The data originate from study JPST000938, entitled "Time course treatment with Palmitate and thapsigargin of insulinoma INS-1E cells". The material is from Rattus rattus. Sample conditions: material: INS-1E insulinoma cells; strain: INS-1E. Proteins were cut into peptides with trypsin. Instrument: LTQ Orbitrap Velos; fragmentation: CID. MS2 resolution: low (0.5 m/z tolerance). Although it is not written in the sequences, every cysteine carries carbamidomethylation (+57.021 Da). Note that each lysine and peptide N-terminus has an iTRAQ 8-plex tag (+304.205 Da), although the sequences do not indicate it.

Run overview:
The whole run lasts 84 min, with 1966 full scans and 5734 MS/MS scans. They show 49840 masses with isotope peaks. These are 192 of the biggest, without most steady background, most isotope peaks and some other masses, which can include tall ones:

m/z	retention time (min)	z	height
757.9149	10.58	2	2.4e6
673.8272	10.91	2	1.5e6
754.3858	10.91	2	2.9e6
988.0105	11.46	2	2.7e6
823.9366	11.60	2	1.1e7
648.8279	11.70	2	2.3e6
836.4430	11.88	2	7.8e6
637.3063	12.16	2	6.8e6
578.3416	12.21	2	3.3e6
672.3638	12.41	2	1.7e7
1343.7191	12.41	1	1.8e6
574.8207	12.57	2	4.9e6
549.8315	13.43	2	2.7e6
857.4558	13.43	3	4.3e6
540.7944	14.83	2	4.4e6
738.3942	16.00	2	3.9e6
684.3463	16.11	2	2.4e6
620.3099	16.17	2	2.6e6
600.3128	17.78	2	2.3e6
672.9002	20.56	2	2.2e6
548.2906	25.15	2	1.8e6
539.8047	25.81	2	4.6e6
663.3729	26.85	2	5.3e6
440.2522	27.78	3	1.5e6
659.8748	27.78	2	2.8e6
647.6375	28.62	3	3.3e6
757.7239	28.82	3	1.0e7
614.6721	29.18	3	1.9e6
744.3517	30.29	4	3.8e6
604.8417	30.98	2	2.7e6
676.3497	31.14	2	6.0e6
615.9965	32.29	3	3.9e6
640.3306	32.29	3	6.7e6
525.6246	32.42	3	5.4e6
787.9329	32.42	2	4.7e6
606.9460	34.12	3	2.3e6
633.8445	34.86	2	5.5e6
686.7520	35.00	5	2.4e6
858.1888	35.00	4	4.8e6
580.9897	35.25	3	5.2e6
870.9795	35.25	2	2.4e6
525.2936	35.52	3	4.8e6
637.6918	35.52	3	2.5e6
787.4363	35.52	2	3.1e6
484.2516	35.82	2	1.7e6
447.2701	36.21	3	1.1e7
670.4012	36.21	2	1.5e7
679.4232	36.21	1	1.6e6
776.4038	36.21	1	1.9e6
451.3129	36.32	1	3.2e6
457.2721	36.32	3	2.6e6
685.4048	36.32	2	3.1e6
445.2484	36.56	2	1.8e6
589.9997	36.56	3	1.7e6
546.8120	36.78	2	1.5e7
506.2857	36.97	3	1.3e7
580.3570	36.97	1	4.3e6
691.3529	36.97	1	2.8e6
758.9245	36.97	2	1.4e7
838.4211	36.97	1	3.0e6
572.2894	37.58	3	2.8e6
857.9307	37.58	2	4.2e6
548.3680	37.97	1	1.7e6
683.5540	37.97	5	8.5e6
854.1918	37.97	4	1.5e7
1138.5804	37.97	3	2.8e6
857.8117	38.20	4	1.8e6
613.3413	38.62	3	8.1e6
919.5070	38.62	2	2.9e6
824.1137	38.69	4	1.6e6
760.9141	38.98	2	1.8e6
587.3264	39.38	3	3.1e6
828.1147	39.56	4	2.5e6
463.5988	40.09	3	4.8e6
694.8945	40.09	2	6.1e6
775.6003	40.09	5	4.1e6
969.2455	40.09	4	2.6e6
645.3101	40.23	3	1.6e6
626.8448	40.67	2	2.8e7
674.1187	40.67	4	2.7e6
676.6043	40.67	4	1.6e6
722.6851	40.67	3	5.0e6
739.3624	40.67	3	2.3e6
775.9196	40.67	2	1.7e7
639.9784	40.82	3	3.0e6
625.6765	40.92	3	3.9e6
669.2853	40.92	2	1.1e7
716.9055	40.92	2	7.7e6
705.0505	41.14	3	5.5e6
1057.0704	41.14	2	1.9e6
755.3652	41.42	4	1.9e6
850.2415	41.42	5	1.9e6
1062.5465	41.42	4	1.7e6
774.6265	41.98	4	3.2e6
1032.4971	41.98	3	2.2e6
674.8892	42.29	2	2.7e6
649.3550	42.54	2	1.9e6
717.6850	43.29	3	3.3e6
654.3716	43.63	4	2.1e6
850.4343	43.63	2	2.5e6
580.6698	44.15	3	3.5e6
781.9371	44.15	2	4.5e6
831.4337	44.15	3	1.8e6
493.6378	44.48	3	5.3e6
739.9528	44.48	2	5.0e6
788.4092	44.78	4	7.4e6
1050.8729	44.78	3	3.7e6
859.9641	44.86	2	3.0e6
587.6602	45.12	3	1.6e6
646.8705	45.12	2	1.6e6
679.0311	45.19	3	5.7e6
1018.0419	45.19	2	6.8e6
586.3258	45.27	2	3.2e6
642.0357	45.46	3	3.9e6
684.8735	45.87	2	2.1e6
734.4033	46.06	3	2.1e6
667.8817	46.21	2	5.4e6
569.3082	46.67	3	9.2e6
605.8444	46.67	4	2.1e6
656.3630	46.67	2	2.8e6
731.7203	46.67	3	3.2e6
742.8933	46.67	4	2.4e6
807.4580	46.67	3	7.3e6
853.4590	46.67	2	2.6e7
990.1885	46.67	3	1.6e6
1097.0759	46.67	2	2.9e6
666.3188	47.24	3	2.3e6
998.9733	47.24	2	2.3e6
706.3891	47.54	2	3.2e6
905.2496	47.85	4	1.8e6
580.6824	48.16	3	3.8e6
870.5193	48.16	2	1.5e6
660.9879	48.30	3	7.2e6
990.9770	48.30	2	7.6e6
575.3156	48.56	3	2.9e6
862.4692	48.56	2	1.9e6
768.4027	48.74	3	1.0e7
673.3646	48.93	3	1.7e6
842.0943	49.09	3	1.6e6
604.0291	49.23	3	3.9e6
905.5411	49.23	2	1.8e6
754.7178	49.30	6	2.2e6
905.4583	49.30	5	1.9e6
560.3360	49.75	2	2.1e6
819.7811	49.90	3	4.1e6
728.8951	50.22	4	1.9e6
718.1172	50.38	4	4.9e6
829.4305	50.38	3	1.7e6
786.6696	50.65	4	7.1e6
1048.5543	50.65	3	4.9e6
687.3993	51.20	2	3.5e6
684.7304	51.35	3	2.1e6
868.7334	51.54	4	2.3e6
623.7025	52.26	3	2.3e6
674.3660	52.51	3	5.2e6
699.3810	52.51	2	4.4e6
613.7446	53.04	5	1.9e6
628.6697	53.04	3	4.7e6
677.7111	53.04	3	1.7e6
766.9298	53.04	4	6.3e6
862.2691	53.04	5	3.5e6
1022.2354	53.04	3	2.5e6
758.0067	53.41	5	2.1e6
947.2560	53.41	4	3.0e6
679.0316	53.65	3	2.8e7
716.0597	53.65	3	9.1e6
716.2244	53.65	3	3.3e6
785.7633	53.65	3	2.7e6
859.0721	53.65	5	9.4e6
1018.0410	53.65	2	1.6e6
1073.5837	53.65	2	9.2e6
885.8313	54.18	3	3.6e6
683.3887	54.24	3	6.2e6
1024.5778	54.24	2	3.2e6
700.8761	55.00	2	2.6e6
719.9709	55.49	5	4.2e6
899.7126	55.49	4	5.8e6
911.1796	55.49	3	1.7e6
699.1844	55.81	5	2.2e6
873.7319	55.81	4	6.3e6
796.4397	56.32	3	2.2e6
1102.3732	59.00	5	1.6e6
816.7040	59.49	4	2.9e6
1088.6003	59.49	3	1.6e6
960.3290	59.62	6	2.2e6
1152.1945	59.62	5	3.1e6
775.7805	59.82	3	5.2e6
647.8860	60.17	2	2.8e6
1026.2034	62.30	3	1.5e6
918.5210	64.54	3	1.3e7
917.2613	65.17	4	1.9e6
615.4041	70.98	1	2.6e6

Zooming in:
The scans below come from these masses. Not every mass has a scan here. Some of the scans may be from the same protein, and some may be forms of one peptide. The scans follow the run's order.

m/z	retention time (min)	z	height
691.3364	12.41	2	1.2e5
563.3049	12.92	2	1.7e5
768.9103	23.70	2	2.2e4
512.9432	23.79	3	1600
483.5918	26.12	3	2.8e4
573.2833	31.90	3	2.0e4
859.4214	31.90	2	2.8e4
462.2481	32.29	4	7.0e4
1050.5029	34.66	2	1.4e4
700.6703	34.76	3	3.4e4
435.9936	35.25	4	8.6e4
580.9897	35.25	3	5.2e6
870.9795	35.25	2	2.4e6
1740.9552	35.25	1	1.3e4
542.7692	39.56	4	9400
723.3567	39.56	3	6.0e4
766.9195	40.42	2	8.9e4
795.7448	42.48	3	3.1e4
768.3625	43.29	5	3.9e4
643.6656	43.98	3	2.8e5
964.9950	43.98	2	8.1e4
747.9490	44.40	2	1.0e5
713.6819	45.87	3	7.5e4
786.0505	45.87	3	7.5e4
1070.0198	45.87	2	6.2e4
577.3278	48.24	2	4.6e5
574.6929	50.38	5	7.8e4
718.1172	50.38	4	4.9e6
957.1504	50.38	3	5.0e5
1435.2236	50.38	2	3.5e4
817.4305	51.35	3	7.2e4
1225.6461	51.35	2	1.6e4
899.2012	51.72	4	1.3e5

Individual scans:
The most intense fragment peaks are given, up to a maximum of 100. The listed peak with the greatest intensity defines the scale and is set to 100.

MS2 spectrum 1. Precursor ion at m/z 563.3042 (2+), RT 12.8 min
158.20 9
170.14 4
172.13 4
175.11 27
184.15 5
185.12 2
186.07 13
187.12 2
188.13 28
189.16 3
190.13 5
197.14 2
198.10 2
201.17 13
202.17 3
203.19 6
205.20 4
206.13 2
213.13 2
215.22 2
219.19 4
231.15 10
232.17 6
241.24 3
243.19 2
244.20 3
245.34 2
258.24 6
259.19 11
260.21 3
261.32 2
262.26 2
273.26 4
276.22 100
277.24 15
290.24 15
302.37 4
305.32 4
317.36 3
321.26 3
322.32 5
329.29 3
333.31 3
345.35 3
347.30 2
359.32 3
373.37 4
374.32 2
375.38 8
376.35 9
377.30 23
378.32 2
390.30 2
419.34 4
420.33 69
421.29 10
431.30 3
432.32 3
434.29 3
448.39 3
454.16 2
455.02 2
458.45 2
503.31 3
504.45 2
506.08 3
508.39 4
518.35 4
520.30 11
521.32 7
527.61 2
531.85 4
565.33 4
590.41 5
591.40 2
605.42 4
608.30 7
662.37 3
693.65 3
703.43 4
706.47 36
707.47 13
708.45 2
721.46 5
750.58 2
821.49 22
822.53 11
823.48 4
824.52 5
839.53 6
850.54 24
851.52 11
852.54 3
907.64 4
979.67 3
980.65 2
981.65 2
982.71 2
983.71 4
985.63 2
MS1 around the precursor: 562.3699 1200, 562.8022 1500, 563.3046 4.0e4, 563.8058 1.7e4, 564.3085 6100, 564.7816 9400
Putative IDs:
* DTSLETR (95%)
From: Bifunctional purine biosynthesis protein ATIC (Atic, O35567, Rattus norvegicus)
Assigned peaks:
158.20: y1-NH3
175.11: y1
258.24: y2-H2O
259.19: y2-NH3
276.22: y2
420.33: b1
421.29: b1 13C
503.31: b2-H2O
518.35: y4
590.41: b3-H2O
591.40: b3-H2O 13C
605.42: y5
608.30: b3
703.43: b4-H2O
706.47: y6
707.47: y6 13C
721.46: b4
850.54: b5
851.52: b5 13C

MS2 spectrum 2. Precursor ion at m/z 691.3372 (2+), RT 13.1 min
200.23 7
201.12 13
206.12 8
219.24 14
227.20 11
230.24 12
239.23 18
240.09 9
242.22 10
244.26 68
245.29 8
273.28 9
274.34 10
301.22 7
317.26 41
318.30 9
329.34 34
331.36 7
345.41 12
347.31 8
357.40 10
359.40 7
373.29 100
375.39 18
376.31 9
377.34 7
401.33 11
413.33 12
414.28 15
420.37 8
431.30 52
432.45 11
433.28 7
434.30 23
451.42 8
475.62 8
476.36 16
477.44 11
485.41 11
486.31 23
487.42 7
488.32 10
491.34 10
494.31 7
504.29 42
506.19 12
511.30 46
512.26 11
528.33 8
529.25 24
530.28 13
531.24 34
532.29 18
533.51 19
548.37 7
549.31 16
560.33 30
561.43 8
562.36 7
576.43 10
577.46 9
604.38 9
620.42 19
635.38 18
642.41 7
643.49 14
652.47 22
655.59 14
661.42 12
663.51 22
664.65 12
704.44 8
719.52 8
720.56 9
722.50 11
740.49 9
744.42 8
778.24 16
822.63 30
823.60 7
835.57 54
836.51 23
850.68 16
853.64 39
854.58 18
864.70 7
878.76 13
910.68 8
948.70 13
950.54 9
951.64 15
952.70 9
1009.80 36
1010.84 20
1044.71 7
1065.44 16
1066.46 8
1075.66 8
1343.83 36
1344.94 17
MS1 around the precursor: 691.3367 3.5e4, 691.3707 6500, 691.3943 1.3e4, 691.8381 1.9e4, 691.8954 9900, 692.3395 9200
Putative IDs:
* EVECQQER (55%)
From: Centrosomal protein 250 (Cep250, F1M7J7, Rattus norvegicus), if the peptide is right
Assigned peaks:
414.28: y3-H2O
434.30: b1
533.51: b2
560.33: y4
561.43: y4 13C
720.56: y5
822.63: b4
823.60: b4 13C
948.70: y7
950.54: b5

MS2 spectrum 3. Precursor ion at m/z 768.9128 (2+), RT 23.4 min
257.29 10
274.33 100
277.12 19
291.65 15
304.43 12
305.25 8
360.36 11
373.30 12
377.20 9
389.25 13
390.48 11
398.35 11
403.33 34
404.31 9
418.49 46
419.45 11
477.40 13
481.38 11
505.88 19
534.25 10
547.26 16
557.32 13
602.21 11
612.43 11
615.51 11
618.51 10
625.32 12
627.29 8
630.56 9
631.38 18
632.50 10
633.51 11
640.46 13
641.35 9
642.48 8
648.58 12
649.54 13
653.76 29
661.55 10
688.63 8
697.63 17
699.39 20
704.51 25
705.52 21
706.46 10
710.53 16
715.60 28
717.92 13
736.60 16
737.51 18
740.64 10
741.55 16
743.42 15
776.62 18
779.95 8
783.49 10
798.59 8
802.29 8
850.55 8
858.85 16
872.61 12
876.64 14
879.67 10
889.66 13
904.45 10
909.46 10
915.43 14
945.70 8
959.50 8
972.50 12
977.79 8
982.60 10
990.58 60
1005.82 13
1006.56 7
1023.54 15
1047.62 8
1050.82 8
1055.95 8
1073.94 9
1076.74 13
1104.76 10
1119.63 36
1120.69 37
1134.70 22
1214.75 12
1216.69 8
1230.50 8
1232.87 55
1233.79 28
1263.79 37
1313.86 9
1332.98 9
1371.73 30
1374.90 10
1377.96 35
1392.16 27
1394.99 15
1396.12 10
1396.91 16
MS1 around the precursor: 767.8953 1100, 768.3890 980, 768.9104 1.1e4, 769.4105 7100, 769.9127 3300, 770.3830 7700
Putative IDs:
* IETQTQEEVR (98%)
From: Secretogranin-2 (Scg2, P10362, Rattus norvegicus)
Assigned peaks:
257.29: y2-NH3
274.33: y2
403.33: y3
404.31: y3 13C
418.49: b1
419.45: b1 13C
630.56: b3-H2O
648.58: b3
776.62: b4
889.66: y7
977.79: a6
990.58: y8
1119.63: y9
1134.70: b7
1263.79: b8

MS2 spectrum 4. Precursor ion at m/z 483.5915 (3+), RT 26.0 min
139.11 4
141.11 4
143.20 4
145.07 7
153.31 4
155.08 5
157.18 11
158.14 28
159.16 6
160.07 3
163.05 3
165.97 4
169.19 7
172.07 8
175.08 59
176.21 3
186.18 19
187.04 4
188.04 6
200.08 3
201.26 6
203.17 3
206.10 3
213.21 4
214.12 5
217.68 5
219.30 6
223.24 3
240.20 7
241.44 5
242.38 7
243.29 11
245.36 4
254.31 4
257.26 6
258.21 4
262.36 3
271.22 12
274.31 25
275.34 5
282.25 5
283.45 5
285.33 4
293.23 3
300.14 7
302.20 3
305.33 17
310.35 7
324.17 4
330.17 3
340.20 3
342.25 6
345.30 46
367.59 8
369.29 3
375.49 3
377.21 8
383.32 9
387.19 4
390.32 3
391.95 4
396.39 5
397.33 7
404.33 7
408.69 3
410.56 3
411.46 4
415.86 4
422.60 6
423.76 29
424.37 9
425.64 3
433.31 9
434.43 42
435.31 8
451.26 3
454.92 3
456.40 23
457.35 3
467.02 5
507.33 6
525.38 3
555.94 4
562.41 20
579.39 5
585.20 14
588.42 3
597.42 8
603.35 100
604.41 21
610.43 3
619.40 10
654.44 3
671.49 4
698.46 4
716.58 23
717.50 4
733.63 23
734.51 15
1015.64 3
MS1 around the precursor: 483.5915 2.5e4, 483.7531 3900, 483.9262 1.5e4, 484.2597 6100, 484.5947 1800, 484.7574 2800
Putative IDs:
* EQGNIEEAVR (99%)
From: UDP-N-acetylglucosamine--peptide N-acetylglucosaminyltransferase 110 kDa subunit (Ogt, P56558, Rattus norvegicus)
Assigned peaks:
157.18: y1-H2O
158.14: y1-NH3
175.08: y1
274.31: y2
302.20: y5++
345.30: y3
423.76: b5++
434.43: b1
456.40: y4-H2O
562.41: b2
603.35: y5
604.41: y5 13C
619.40: b3
716.58: y6 or b4-NH3
1015.64: y9

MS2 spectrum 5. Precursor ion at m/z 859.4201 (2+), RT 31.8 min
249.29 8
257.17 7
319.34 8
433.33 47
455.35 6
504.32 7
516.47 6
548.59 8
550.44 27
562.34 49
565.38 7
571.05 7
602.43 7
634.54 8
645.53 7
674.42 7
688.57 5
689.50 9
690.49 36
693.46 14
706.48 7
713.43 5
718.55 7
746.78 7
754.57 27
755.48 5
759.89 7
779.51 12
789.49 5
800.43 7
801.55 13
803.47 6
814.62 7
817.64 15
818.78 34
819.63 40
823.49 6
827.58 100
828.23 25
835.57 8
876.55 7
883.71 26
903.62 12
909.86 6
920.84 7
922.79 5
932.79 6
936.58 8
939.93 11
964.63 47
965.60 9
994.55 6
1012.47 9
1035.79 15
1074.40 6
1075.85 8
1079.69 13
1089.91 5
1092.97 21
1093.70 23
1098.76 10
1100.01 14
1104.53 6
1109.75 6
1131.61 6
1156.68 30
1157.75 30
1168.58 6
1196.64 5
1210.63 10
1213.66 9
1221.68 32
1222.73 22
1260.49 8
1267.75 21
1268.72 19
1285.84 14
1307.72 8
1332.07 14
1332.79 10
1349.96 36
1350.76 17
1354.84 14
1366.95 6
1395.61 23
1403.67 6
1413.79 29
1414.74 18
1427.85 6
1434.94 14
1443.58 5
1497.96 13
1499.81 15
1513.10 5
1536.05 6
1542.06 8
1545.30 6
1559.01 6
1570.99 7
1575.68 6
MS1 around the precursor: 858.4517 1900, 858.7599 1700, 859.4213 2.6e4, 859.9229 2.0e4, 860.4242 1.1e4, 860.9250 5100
Putative IDs:
* QEGSEEGM(ox)YVLR (99%)
From: Tyrosine-protein kinase (Jak1, A6JRN2, Rattus norvegicus)
Assigned peaks:
433.33: b1
550.44: y4
562.34: b2
602.43: b3-NH3
688.57: b4-H2O
689.50: b4-NH3
706.48: b4
754.57: y6
755.48: y6 13C
817.64: b5-H2O
835.57: b5
883.71: y7
936.58: a6
964.63: b6
965.60: b6 13C
994.55: y8-H2O
1012.47: y8
1156.68: y10
1168.58: b8
1267.75: y11-H2O
1285.84: y11
1413.79: b10-NH3
1414.74: b10-NH3 13C

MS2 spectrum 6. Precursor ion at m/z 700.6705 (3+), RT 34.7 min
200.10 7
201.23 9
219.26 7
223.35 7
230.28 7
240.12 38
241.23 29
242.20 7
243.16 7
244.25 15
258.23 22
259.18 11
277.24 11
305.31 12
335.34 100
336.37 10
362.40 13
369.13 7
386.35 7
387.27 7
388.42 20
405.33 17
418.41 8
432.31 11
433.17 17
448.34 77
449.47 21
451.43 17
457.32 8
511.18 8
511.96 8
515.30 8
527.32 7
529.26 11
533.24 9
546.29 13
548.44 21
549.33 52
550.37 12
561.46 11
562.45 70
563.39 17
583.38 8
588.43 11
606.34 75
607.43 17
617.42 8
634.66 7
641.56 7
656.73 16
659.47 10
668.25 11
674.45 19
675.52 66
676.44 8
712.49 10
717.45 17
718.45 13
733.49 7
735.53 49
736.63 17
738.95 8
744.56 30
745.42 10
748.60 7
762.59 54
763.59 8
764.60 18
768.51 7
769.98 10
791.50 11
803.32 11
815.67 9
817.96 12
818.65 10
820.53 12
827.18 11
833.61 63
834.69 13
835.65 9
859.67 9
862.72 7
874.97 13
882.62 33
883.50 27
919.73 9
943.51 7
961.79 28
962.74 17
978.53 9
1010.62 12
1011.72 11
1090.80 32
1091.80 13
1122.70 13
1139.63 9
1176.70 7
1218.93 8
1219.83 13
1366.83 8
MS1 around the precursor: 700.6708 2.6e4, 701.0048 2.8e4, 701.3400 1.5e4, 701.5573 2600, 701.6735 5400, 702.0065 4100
Putative IDs:
* GAELSAQEQM(ox)EGTLCR (99%)
From: Spectrin beta chain, non-erythrocytic 2 (Sptbn2, Q9QWN8, Rattus norvegicus)
Assigned peaks:
335.34: y2
362.40: b1
405.33: a2
448.34: y3
449.47: y3 13C
546.29: b8++
549.33: y4
550.37: y4 13C
562.45: b3
563.39: b3 13C
588.43: y5-H2O
606.34: y5
607.43: y5 13C
634.66: y10++
675.52: b4
676.44: b4 13C
717.45: y6-H2O
735.53: y6
736.63: y6 13C
738.95: b11-H2O++
744.56: b5-H2O
745.42: b5-H2O 13C
762.59: b5
763.59: b5 13C
769.98: y13++
815.67: b6-H2O
827.18: b13++
833.61: b6
882.62: y7
943.51: b7-H2O
961.79: b7
962.74: b7 13C
1010.62: y8
1090.80: b8
1091.80: b8 13C
1139.63: y9
1218.93: b9

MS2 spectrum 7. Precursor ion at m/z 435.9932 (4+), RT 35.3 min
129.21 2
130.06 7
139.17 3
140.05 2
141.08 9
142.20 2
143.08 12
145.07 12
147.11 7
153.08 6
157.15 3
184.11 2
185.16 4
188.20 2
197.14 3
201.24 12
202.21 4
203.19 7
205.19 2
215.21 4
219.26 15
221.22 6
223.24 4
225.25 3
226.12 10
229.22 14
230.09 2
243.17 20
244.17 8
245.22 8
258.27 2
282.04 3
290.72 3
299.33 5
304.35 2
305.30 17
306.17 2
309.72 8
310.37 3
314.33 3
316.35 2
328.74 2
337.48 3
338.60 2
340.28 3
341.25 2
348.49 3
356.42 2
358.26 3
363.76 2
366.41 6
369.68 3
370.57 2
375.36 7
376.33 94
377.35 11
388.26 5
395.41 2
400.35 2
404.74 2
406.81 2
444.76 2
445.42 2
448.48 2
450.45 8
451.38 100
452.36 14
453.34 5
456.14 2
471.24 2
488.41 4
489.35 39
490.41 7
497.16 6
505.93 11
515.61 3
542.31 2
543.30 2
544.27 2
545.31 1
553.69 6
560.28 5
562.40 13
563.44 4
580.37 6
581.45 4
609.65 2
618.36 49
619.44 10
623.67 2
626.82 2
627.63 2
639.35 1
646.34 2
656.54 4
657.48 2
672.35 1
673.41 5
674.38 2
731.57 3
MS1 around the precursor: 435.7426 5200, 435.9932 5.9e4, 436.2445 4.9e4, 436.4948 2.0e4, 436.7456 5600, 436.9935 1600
Putative IDs:
* ALELDSNNEK (99%)
From: Peptidyl-prolyl cis-trans isomerase FKBP4 (Fkbp4, Q9QVC8, Rattus norvegicus)
Assigned peaks:
226.12: y1++
309.72: b3++
376.33: b1
377.35: b1 13C
451.38: y1
452.36: y1 13C
489.35: b2
490.41: b2 13C
505.93: y6++
562.40: y7++ or y2-H2O
580.37: y2
618.36: b3
619.44: b3 13C
731.57: b4

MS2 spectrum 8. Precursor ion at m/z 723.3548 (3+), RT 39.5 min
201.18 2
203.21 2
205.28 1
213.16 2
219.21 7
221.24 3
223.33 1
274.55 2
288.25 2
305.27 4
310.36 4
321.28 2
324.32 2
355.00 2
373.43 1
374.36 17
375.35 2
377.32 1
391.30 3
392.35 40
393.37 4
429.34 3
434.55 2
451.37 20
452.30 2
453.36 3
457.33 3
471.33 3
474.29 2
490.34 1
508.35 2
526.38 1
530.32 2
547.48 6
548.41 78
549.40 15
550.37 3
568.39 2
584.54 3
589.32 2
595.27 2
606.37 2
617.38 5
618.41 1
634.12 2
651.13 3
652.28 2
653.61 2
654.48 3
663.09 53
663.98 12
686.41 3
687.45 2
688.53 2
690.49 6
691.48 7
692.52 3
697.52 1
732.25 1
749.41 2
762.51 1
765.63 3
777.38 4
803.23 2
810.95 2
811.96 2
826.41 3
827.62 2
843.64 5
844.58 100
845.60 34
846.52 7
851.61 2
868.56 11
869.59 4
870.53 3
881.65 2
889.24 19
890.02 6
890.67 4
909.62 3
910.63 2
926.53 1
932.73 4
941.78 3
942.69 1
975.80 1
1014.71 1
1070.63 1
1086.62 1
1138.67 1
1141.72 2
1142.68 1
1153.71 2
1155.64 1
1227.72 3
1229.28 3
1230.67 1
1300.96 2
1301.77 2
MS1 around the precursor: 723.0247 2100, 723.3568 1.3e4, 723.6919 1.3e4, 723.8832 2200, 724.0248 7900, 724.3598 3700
Putative IDs:
* SPPEEPPDFCCPK (99%)
From: NF-kappa-B essential modulator (Ikbkg, Q6TMG5, Rattus norvegicus)
Assigned peaks:
392.35: b1
393.37: b1 13C
451.37: y1
452.30: y1 13C
508.35: y5++
548.41: y2
549.40: y2 13C
663.09: y8++
690.49: y3-H2O
691.48: y3-NH3
692.52: y3-NH3 13C
810.95: b11++
844.58: b5
845.60: b5 13C
868.56: y4
869.59: y4 13C
889.24: y12++
1153.71: b8
1227.72: y7

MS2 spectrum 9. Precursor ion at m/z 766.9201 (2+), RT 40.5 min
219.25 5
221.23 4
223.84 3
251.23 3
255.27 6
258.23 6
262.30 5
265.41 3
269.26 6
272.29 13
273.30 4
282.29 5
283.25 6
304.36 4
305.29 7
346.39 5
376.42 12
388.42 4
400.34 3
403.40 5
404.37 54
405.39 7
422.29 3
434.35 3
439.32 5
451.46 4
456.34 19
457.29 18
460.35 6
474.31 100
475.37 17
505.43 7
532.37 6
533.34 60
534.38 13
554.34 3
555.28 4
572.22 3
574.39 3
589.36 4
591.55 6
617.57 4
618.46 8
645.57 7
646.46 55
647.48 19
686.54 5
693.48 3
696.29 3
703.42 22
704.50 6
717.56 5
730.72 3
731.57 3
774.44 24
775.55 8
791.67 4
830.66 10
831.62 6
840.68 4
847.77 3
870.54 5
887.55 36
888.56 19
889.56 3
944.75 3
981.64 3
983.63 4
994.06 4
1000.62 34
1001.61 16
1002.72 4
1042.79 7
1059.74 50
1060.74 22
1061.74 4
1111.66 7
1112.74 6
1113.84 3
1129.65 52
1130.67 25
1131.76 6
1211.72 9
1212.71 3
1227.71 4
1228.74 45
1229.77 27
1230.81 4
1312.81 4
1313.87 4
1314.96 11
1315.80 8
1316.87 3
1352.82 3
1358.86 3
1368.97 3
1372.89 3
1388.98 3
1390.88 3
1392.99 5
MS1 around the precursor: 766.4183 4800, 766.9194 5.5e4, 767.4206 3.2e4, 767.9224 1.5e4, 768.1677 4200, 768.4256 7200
Putative IDs:
* VEIIANDQGNR (99%)
From: Heat shock cognate 71 kDa protein (Hspa8, P63018, Rattus norvegicus) (or a close relative)
Assigned peaks:
272.29: y2-NH3
346.39: y3
376.42: a1
404.37: b1
405.39: b1 13C
456.34: y4-H2O
474.31: y4
475.37: y4 13C
505.43: a2
533.34: b2
534.38: b2 13C
589.36: y5
618.46: a3
646.46: b3
647.48: b3 13C
703.42: y6
704.50: y6 13C
731.57: a4
774.44: y7
775.55: y7 13C
830.66: b5
831.62: b5 13C
870.54: y8-NH3
887.55: y8
888.56: y8 13C
944.75: b6
983.63: y9-NH3
1000.62: y9
1001.61: y9 13C
1059.74: b7
1060.74: b7 13C
1111.66: y10-H2O
1112.74: y10-H2O 13C
1129.65: y10
1130.67: y10 13C
1227.71: b9-NH3
1358.86: b10

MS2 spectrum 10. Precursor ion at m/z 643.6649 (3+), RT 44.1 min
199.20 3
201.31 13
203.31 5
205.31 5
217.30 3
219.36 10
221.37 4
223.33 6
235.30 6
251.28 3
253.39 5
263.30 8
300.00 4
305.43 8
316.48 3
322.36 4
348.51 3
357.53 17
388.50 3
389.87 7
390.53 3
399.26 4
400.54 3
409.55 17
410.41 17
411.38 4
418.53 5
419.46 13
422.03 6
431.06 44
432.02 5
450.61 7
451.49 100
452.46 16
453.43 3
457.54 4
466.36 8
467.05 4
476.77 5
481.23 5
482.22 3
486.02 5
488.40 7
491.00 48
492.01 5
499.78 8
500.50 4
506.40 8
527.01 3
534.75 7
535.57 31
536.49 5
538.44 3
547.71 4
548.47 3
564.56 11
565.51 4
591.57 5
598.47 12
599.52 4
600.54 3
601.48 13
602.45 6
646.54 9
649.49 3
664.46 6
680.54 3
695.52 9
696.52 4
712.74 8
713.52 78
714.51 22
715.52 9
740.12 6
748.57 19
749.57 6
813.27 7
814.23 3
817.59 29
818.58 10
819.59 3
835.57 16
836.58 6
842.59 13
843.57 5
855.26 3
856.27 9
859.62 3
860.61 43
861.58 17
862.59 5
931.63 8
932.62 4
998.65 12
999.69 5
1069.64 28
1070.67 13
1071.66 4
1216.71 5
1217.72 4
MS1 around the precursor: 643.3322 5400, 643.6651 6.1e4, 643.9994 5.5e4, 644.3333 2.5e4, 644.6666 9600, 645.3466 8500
Putative IDs:
* NSLESYAFN(deam)M(ox)K (99%)
From: Heat shock cognate 71 kDa protein (Hspa8, P63018, Rattus norvegicus)
Assigned peaks:
357.53: y3++
409.55: b5-H2O++
419.46: b1
431.06: y4++
451.49: y1
452.46: y1 13C
466.36: y5++
488.40: b2-H2O
491.00: b6-H2O++
506.40: b2
535.57: b7++
598.47: y2
599.52: y2 13C
601.48: b3-H2O
695.52: y3-H2O
713.52: y3
714.51: y3 13C
748.57: b4
749.57: b4 13C
817.59: b5-H2O
818.58: b5-H2O 13C
835.57: b5
836.58: b5 13C
842.59: y4-H2O
860.61: y4
861.58: y4 13C
931.63: y5
932.62: y5 13C
998.65: b6
999.69: b6 13C
1069.64: b7
1070.67: b7 13C
1216.71: b8
1217.72: b8 13C

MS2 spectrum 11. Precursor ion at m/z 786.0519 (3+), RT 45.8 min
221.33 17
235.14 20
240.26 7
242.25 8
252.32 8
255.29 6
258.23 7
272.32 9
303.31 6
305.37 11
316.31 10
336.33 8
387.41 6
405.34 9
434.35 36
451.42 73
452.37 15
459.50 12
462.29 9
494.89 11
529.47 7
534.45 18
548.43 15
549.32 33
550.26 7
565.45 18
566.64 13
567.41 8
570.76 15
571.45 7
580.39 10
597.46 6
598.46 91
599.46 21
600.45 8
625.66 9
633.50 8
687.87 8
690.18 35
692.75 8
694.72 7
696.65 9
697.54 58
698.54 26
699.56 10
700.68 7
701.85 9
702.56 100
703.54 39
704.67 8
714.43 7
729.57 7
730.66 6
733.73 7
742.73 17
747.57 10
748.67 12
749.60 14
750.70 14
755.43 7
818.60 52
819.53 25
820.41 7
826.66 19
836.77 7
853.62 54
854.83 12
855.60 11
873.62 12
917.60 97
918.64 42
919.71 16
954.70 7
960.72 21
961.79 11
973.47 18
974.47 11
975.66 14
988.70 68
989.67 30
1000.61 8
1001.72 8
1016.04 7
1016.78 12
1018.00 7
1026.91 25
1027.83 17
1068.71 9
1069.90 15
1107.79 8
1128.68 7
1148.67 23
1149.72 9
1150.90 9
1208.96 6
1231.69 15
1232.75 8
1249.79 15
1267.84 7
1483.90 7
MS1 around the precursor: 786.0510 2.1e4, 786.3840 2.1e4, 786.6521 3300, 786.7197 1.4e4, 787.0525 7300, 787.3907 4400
Putative IDs:
* EDPTAVACTFSCVM(diox)K (85%)
From: Coatomer subunit gamma-1 (Copg1, Q4AEF8, Rattus norvegicus)
Assigned peaks:
434.35: b1
451.42: y1
452.37: y1 13C
459.50: b6++
494.89: b7++
549.32: b2
550.26: b2 13C
597.46: y2-NH3
625.66: b9++
690.18: b10-H2O++
729.57: b4-H2O
742.73: b11++
747.57: b4
818.60: b5
819.53: b5 13C
873.62: y4
917.60: b6
918.64: b6 13C
960.72: y5
961.79: y5 13C
988.70: b7
989.67: b7 13C
1107.79: y6
1148.67: b8
1149.72: b8 13C
1231.69: b9-H2O
1232.75: b9-H2O 13C
1249.79: b9
1483.90: b11

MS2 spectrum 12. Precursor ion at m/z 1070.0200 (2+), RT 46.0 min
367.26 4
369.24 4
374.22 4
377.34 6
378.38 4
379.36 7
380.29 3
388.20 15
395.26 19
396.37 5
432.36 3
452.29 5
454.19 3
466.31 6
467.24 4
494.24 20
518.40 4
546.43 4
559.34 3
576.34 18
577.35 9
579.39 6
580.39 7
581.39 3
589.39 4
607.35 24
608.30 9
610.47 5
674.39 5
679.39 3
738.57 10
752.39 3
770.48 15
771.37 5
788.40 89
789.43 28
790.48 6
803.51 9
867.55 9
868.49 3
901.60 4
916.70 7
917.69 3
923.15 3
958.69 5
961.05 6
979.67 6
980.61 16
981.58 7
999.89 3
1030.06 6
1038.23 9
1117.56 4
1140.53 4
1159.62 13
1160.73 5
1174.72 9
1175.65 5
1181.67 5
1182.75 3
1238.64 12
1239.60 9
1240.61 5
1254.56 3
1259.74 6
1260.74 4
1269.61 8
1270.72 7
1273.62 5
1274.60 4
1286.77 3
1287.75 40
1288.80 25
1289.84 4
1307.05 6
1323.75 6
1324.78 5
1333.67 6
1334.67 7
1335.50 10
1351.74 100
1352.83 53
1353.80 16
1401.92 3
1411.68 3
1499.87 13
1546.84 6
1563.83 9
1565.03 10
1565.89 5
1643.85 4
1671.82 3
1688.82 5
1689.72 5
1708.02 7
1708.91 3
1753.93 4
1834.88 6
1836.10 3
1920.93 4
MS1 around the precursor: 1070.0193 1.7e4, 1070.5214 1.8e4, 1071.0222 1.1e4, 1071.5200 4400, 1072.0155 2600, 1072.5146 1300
Putative IDs:
* M(ox)SAQELSNGIPDSGHLY (99%)
From: Presequence protease, mitochondrial (Pitrm1, A0A0G2K6D5, Rattus norvegicus)
Assigned peaks:
432.36: y3
452.29: b1
559.34: y5-NH3
576.34: y5
577.35: y5 13C
580.39: y11++
610.47: b3
674.39: y6-NH3
738.57: b4
770.48: y7-H2O
788.40: y7
789.43: y7 13C
867.55: b5
868.49: b5 13C
901.60: y8
980.61: b6
981.58: b6 13C
1159.62: y11
1160.73: y11 13C
1181.67: b8
1182.75: b8 13C
1238.64: b9
1239.60: b9 13C
1323.75: a10
1333.67: b10-H2O
1334.67: b10-NH3
1351.74: b10
1352.83: b10 13C
1546.84: b12-NH3
1563.83: b12
1708.02: b14
1708.91: b14 13C

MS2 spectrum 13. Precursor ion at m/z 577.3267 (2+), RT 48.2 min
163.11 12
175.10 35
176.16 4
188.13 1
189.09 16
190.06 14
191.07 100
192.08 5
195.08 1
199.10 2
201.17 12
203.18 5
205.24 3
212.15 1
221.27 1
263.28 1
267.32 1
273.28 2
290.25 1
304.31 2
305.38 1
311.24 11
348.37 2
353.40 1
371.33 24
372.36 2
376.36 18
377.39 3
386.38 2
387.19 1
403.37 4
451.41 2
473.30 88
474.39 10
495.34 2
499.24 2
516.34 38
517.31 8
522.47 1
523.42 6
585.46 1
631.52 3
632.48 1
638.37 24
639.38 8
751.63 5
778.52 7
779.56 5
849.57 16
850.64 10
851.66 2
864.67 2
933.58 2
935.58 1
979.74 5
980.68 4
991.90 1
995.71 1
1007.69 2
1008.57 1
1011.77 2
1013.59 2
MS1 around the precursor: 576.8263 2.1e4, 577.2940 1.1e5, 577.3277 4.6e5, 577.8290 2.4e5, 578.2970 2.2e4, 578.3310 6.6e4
Putative IDs:
* AFDIIDR (99%)
From: Nuclear pore complex protein Nup93 (Nup93, Q66HC5, Rattus norvegicus)
Assigned peaks:
175.10: y1
273.28: y2-NH3
348.37: a1
376.36: b1
377.39: b1 13C
403.37: y3
495.34: a2
499.24: y4-NH3
516.34: y4
517.31: y4 13C
523.42: b2
631.52: y5
632.48: y5 13C
638.37: b3
639.38: b3 13C
751.63: b4
778.52: y6
864.67: b5
979.74: b6

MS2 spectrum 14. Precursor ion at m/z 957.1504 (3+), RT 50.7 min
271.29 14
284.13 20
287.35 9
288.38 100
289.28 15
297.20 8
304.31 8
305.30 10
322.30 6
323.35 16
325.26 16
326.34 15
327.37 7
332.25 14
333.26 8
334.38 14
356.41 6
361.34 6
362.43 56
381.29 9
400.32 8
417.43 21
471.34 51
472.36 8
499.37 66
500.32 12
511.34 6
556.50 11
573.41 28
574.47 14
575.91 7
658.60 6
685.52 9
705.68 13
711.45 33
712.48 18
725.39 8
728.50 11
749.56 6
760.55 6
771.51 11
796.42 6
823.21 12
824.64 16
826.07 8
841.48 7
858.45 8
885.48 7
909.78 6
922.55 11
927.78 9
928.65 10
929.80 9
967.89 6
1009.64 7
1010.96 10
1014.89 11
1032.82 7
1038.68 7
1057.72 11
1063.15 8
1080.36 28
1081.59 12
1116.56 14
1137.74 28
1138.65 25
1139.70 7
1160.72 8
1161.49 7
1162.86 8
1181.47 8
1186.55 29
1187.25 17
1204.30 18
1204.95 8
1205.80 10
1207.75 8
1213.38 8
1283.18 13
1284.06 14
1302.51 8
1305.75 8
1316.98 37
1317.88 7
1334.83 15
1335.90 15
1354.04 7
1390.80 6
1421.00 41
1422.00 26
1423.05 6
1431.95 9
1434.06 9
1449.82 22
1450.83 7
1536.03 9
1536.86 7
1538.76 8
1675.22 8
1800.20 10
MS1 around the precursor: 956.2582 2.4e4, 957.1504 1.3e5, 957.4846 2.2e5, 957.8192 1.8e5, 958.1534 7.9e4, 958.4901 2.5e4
Putative IDs:
* GHPDLQGQPADDIFESIGDRELR (99%)
From: Protein ERGIC-53 (Lman1, Q62902, Rattus norvegicus)
Assigned peaks:
271.29: y2-NH3
287.35: y4++
288.38: y2
334.38: a1
356.41: b4++
362.43: b1
400.32: y3-NH3
417.43: y3
471.34: a2
499.37: b2
500.32: b2 13C
556.50: y4-NH3
573.41: y4
725.39: y12++
728.50: y6-NH3
824.64: b5
928.65: y8-NH3
1009.64: b7
1057.72: y9-NH3
1063.15: b17++
1080.36: y19++
1137.74: b8
1138.65: b8 13C
1186.55: y21++
1305.75: b10
1334.83: y11
1335.90: y11 13C
1421.00: b11
1422.00: b11 13C
1449.82: y12
1450.83: y12 13C

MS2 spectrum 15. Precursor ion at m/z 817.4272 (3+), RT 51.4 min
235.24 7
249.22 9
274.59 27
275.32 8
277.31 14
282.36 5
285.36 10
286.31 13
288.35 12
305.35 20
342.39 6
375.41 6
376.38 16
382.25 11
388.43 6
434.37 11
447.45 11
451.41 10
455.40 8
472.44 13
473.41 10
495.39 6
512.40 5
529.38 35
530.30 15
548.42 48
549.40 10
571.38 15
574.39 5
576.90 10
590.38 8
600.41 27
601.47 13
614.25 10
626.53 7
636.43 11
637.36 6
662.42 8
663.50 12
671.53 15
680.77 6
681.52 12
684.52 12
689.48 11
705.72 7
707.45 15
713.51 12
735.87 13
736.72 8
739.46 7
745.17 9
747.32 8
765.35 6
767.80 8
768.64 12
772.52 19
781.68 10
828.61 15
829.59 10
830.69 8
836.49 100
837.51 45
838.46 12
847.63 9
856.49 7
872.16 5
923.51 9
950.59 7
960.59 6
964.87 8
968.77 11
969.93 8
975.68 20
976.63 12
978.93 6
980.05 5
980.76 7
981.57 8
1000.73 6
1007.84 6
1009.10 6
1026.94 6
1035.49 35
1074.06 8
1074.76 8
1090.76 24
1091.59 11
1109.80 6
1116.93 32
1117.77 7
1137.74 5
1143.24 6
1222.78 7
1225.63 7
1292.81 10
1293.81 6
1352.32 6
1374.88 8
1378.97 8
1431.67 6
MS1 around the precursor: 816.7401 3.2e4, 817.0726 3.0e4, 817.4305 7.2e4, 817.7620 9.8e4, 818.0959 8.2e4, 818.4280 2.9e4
Putative IDs:
* AASFLKDEGSPPM(ox)LYAE (99%)
From: Serine/threonine-protein kinase RIO3 (Riok3, D3ZND9, Rattus norvegicus)
Assigned peaks:
376.38: b1
382.25: y3
447.45: b2
495.39: y4
671.53: b7++
681.52: b4
735.87: b8++
739.46: y6
836.49: y7
837.51: y7 13C
847.63: b11-H2O++
856.49: b11++
923.51: y8
1035.49: b14++
1116.93: b15++
1143.24: b16-H2O++

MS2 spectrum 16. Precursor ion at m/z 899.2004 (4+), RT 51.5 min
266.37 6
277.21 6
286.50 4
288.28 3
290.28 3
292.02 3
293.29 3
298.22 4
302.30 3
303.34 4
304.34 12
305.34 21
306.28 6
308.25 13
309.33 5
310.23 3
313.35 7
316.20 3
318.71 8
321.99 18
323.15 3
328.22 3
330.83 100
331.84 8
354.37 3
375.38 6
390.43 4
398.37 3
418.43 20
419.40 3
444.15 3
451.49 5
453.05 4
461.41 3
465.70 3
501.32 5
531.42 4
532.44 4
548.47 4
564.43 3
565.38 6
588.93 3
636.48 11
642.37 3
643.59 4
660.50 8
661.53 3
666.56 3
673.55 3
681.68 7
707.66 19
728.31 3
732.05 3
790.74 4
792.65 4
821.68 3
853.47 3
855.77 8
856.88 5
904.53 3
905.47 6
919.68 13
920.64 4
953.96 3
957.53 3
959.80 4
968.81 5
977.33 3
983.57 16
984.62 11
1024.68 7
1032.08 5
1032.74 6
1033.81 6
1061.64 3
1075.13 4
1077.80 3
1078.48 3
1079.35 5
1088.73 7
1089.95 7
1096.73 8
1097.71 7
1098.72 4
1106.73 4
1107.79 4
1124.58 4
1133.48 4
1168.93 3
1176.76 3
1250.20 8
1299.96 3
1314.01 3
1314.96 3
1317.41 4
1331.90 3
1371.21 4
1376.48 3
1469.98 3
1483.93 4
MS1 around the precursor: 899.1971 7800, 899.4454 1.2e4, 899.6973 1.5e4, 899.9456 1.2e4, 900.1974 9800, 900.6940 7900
Putative IDs:
* LM(ox)AAM(ox)EIFSAQQQEDIKDEDEREAR (99%)
From: FAS-associated factor 1 (Faf1, A6JYZ8, Rattus norvegicus)
Assigned peaks:
318.71: b3++
321.99: y5-H2O++
330.83: y5++
375.38: y3
390.43: a1
418.43: b1
419.40: b1 13C
531.42: y4
565.38: b2
636.48: b3
660.50: y5
661.53: y5 13C
707.66: b4
904.53: y7
983.57: b6
984.62: b6 13C
1096.73: b7

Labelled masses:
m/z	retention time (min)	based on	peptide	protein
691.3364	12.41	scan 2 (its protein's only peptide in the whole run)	EVECQQER (uncertain)	Cep250, if the peptide is right (rests on one peptide)
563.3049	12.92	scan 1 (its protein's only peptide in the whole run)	DTSLETR	Atic (rests on one peptide)
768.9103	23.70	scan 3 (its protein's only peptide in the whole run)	IETQTQEEVR	Scg2 (rests on one peptide)
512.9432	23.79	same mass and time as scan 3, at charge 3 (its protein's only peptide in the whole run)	IETQTQEEVR	Scg2 (rests on one peptide)
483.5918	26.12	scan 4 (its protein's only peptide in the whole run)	EQGNIEEAVR	Ogt (rests on one peptide)
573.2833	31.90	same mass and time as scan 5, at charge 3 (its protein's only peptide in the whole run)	QEGSEEGM(ox)YVLR	Jak1 (rests on one peptide)
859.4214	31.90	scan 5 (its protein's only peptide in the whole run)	QEGSEEGM(ox)YVLR	Jak1 (rests on one peptide)
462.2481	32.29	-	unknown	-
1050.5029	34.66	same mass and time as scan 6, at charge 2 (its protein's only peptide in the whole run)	GAELSAQEQM(ox)EGTLCR	Sptbn2 (rests on one peptide)
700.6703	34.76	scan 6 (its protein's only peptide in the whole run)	GAELSAQEQM(ox)EGTLCR	Sptbn2 (rests on one peptide)
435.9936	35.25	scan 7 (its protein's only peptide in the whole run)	ALELDSNNEK	Fkbp4 (rests on one peptide)
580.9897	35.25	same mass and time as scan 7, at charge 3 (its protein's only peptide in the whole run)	ALELDSNNEK	Fkbp4 (rests on one peptide)
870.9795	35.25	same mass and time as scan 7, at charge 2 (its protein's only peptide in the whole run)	ALELDSNNEK	Fkbp4 (rests on one peptide)
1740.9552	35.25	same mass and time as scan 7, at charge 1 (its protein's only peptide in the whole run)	ALELDSNNEK	Fkbp4 (rests on one peptide)
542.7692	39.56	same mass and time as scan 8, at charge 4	SPPEEPPDFCCPK	Ikbkg
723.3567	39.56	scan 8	SPPEEPPDFCCPK	Ikbkg
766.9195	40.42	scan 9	VEIIANDQGNR	Hspa8 (or a close relative)
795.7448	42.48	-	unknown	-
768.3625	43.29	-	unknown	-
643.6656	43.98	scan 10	NSLESYAFN(deam)M(ox)K	Hspa8
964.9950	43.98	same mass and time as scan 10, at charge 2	NSLESYAFN(deam)M(ox)K	Hspa8
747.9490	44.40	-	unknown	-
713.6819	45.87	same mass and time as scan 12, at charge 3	M(ox)SAQELSNGIPDSGHLY	Pitrm1
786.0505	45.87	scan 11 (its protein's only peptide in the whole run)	EDPTAVACTFSCVM(diox)K	Copg1 (rests on one peptide)
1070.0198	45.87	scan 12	M(ox)SAQELSNGIPDSGHLY	Pitrm1
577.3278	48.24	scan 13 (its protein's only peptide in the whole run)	AFDIIDR	Nup93 (rests on one peptide)
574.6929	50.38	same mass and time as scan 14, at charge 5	GHPDLQGQPADDIFESIGDRELR	Lman1
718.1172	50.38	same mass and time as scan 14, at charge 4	GHPDLQGQPADDIFESIGDRELR	Lman1
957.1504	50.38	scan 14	GHPDLQGQPADDIFESIGDRELR	Lman1
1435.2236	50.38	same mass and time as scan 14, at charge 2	GHPDLQGQPADDIFESIGDRELR	Lman1
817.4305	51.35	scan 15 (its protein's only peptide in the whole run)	AASFLKDEGSPPM(ox)LYAE	Riok3 (rests on one peptide)
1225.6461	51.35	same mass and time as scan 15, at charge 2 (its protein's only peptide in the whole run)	AASFLKDEGSPPM(ox)LYAE	Riok3 (rests on one peptide)
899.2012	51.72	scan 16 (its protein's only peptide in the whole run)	LM(ox)AAM(ox)EIFSAQQQEDIKDEDEREAR	Faf1 (rests on one peptide)

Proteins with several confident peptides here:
- Scans 9 and 10: 2 peptides of Heat shock cognate 71 kDa protein (Hspa8, P63018, Rattus norvegicus). These scans cover residues 26-36 and 540-550 of its 646 residues. 1 of the peptides could also come from a close relative.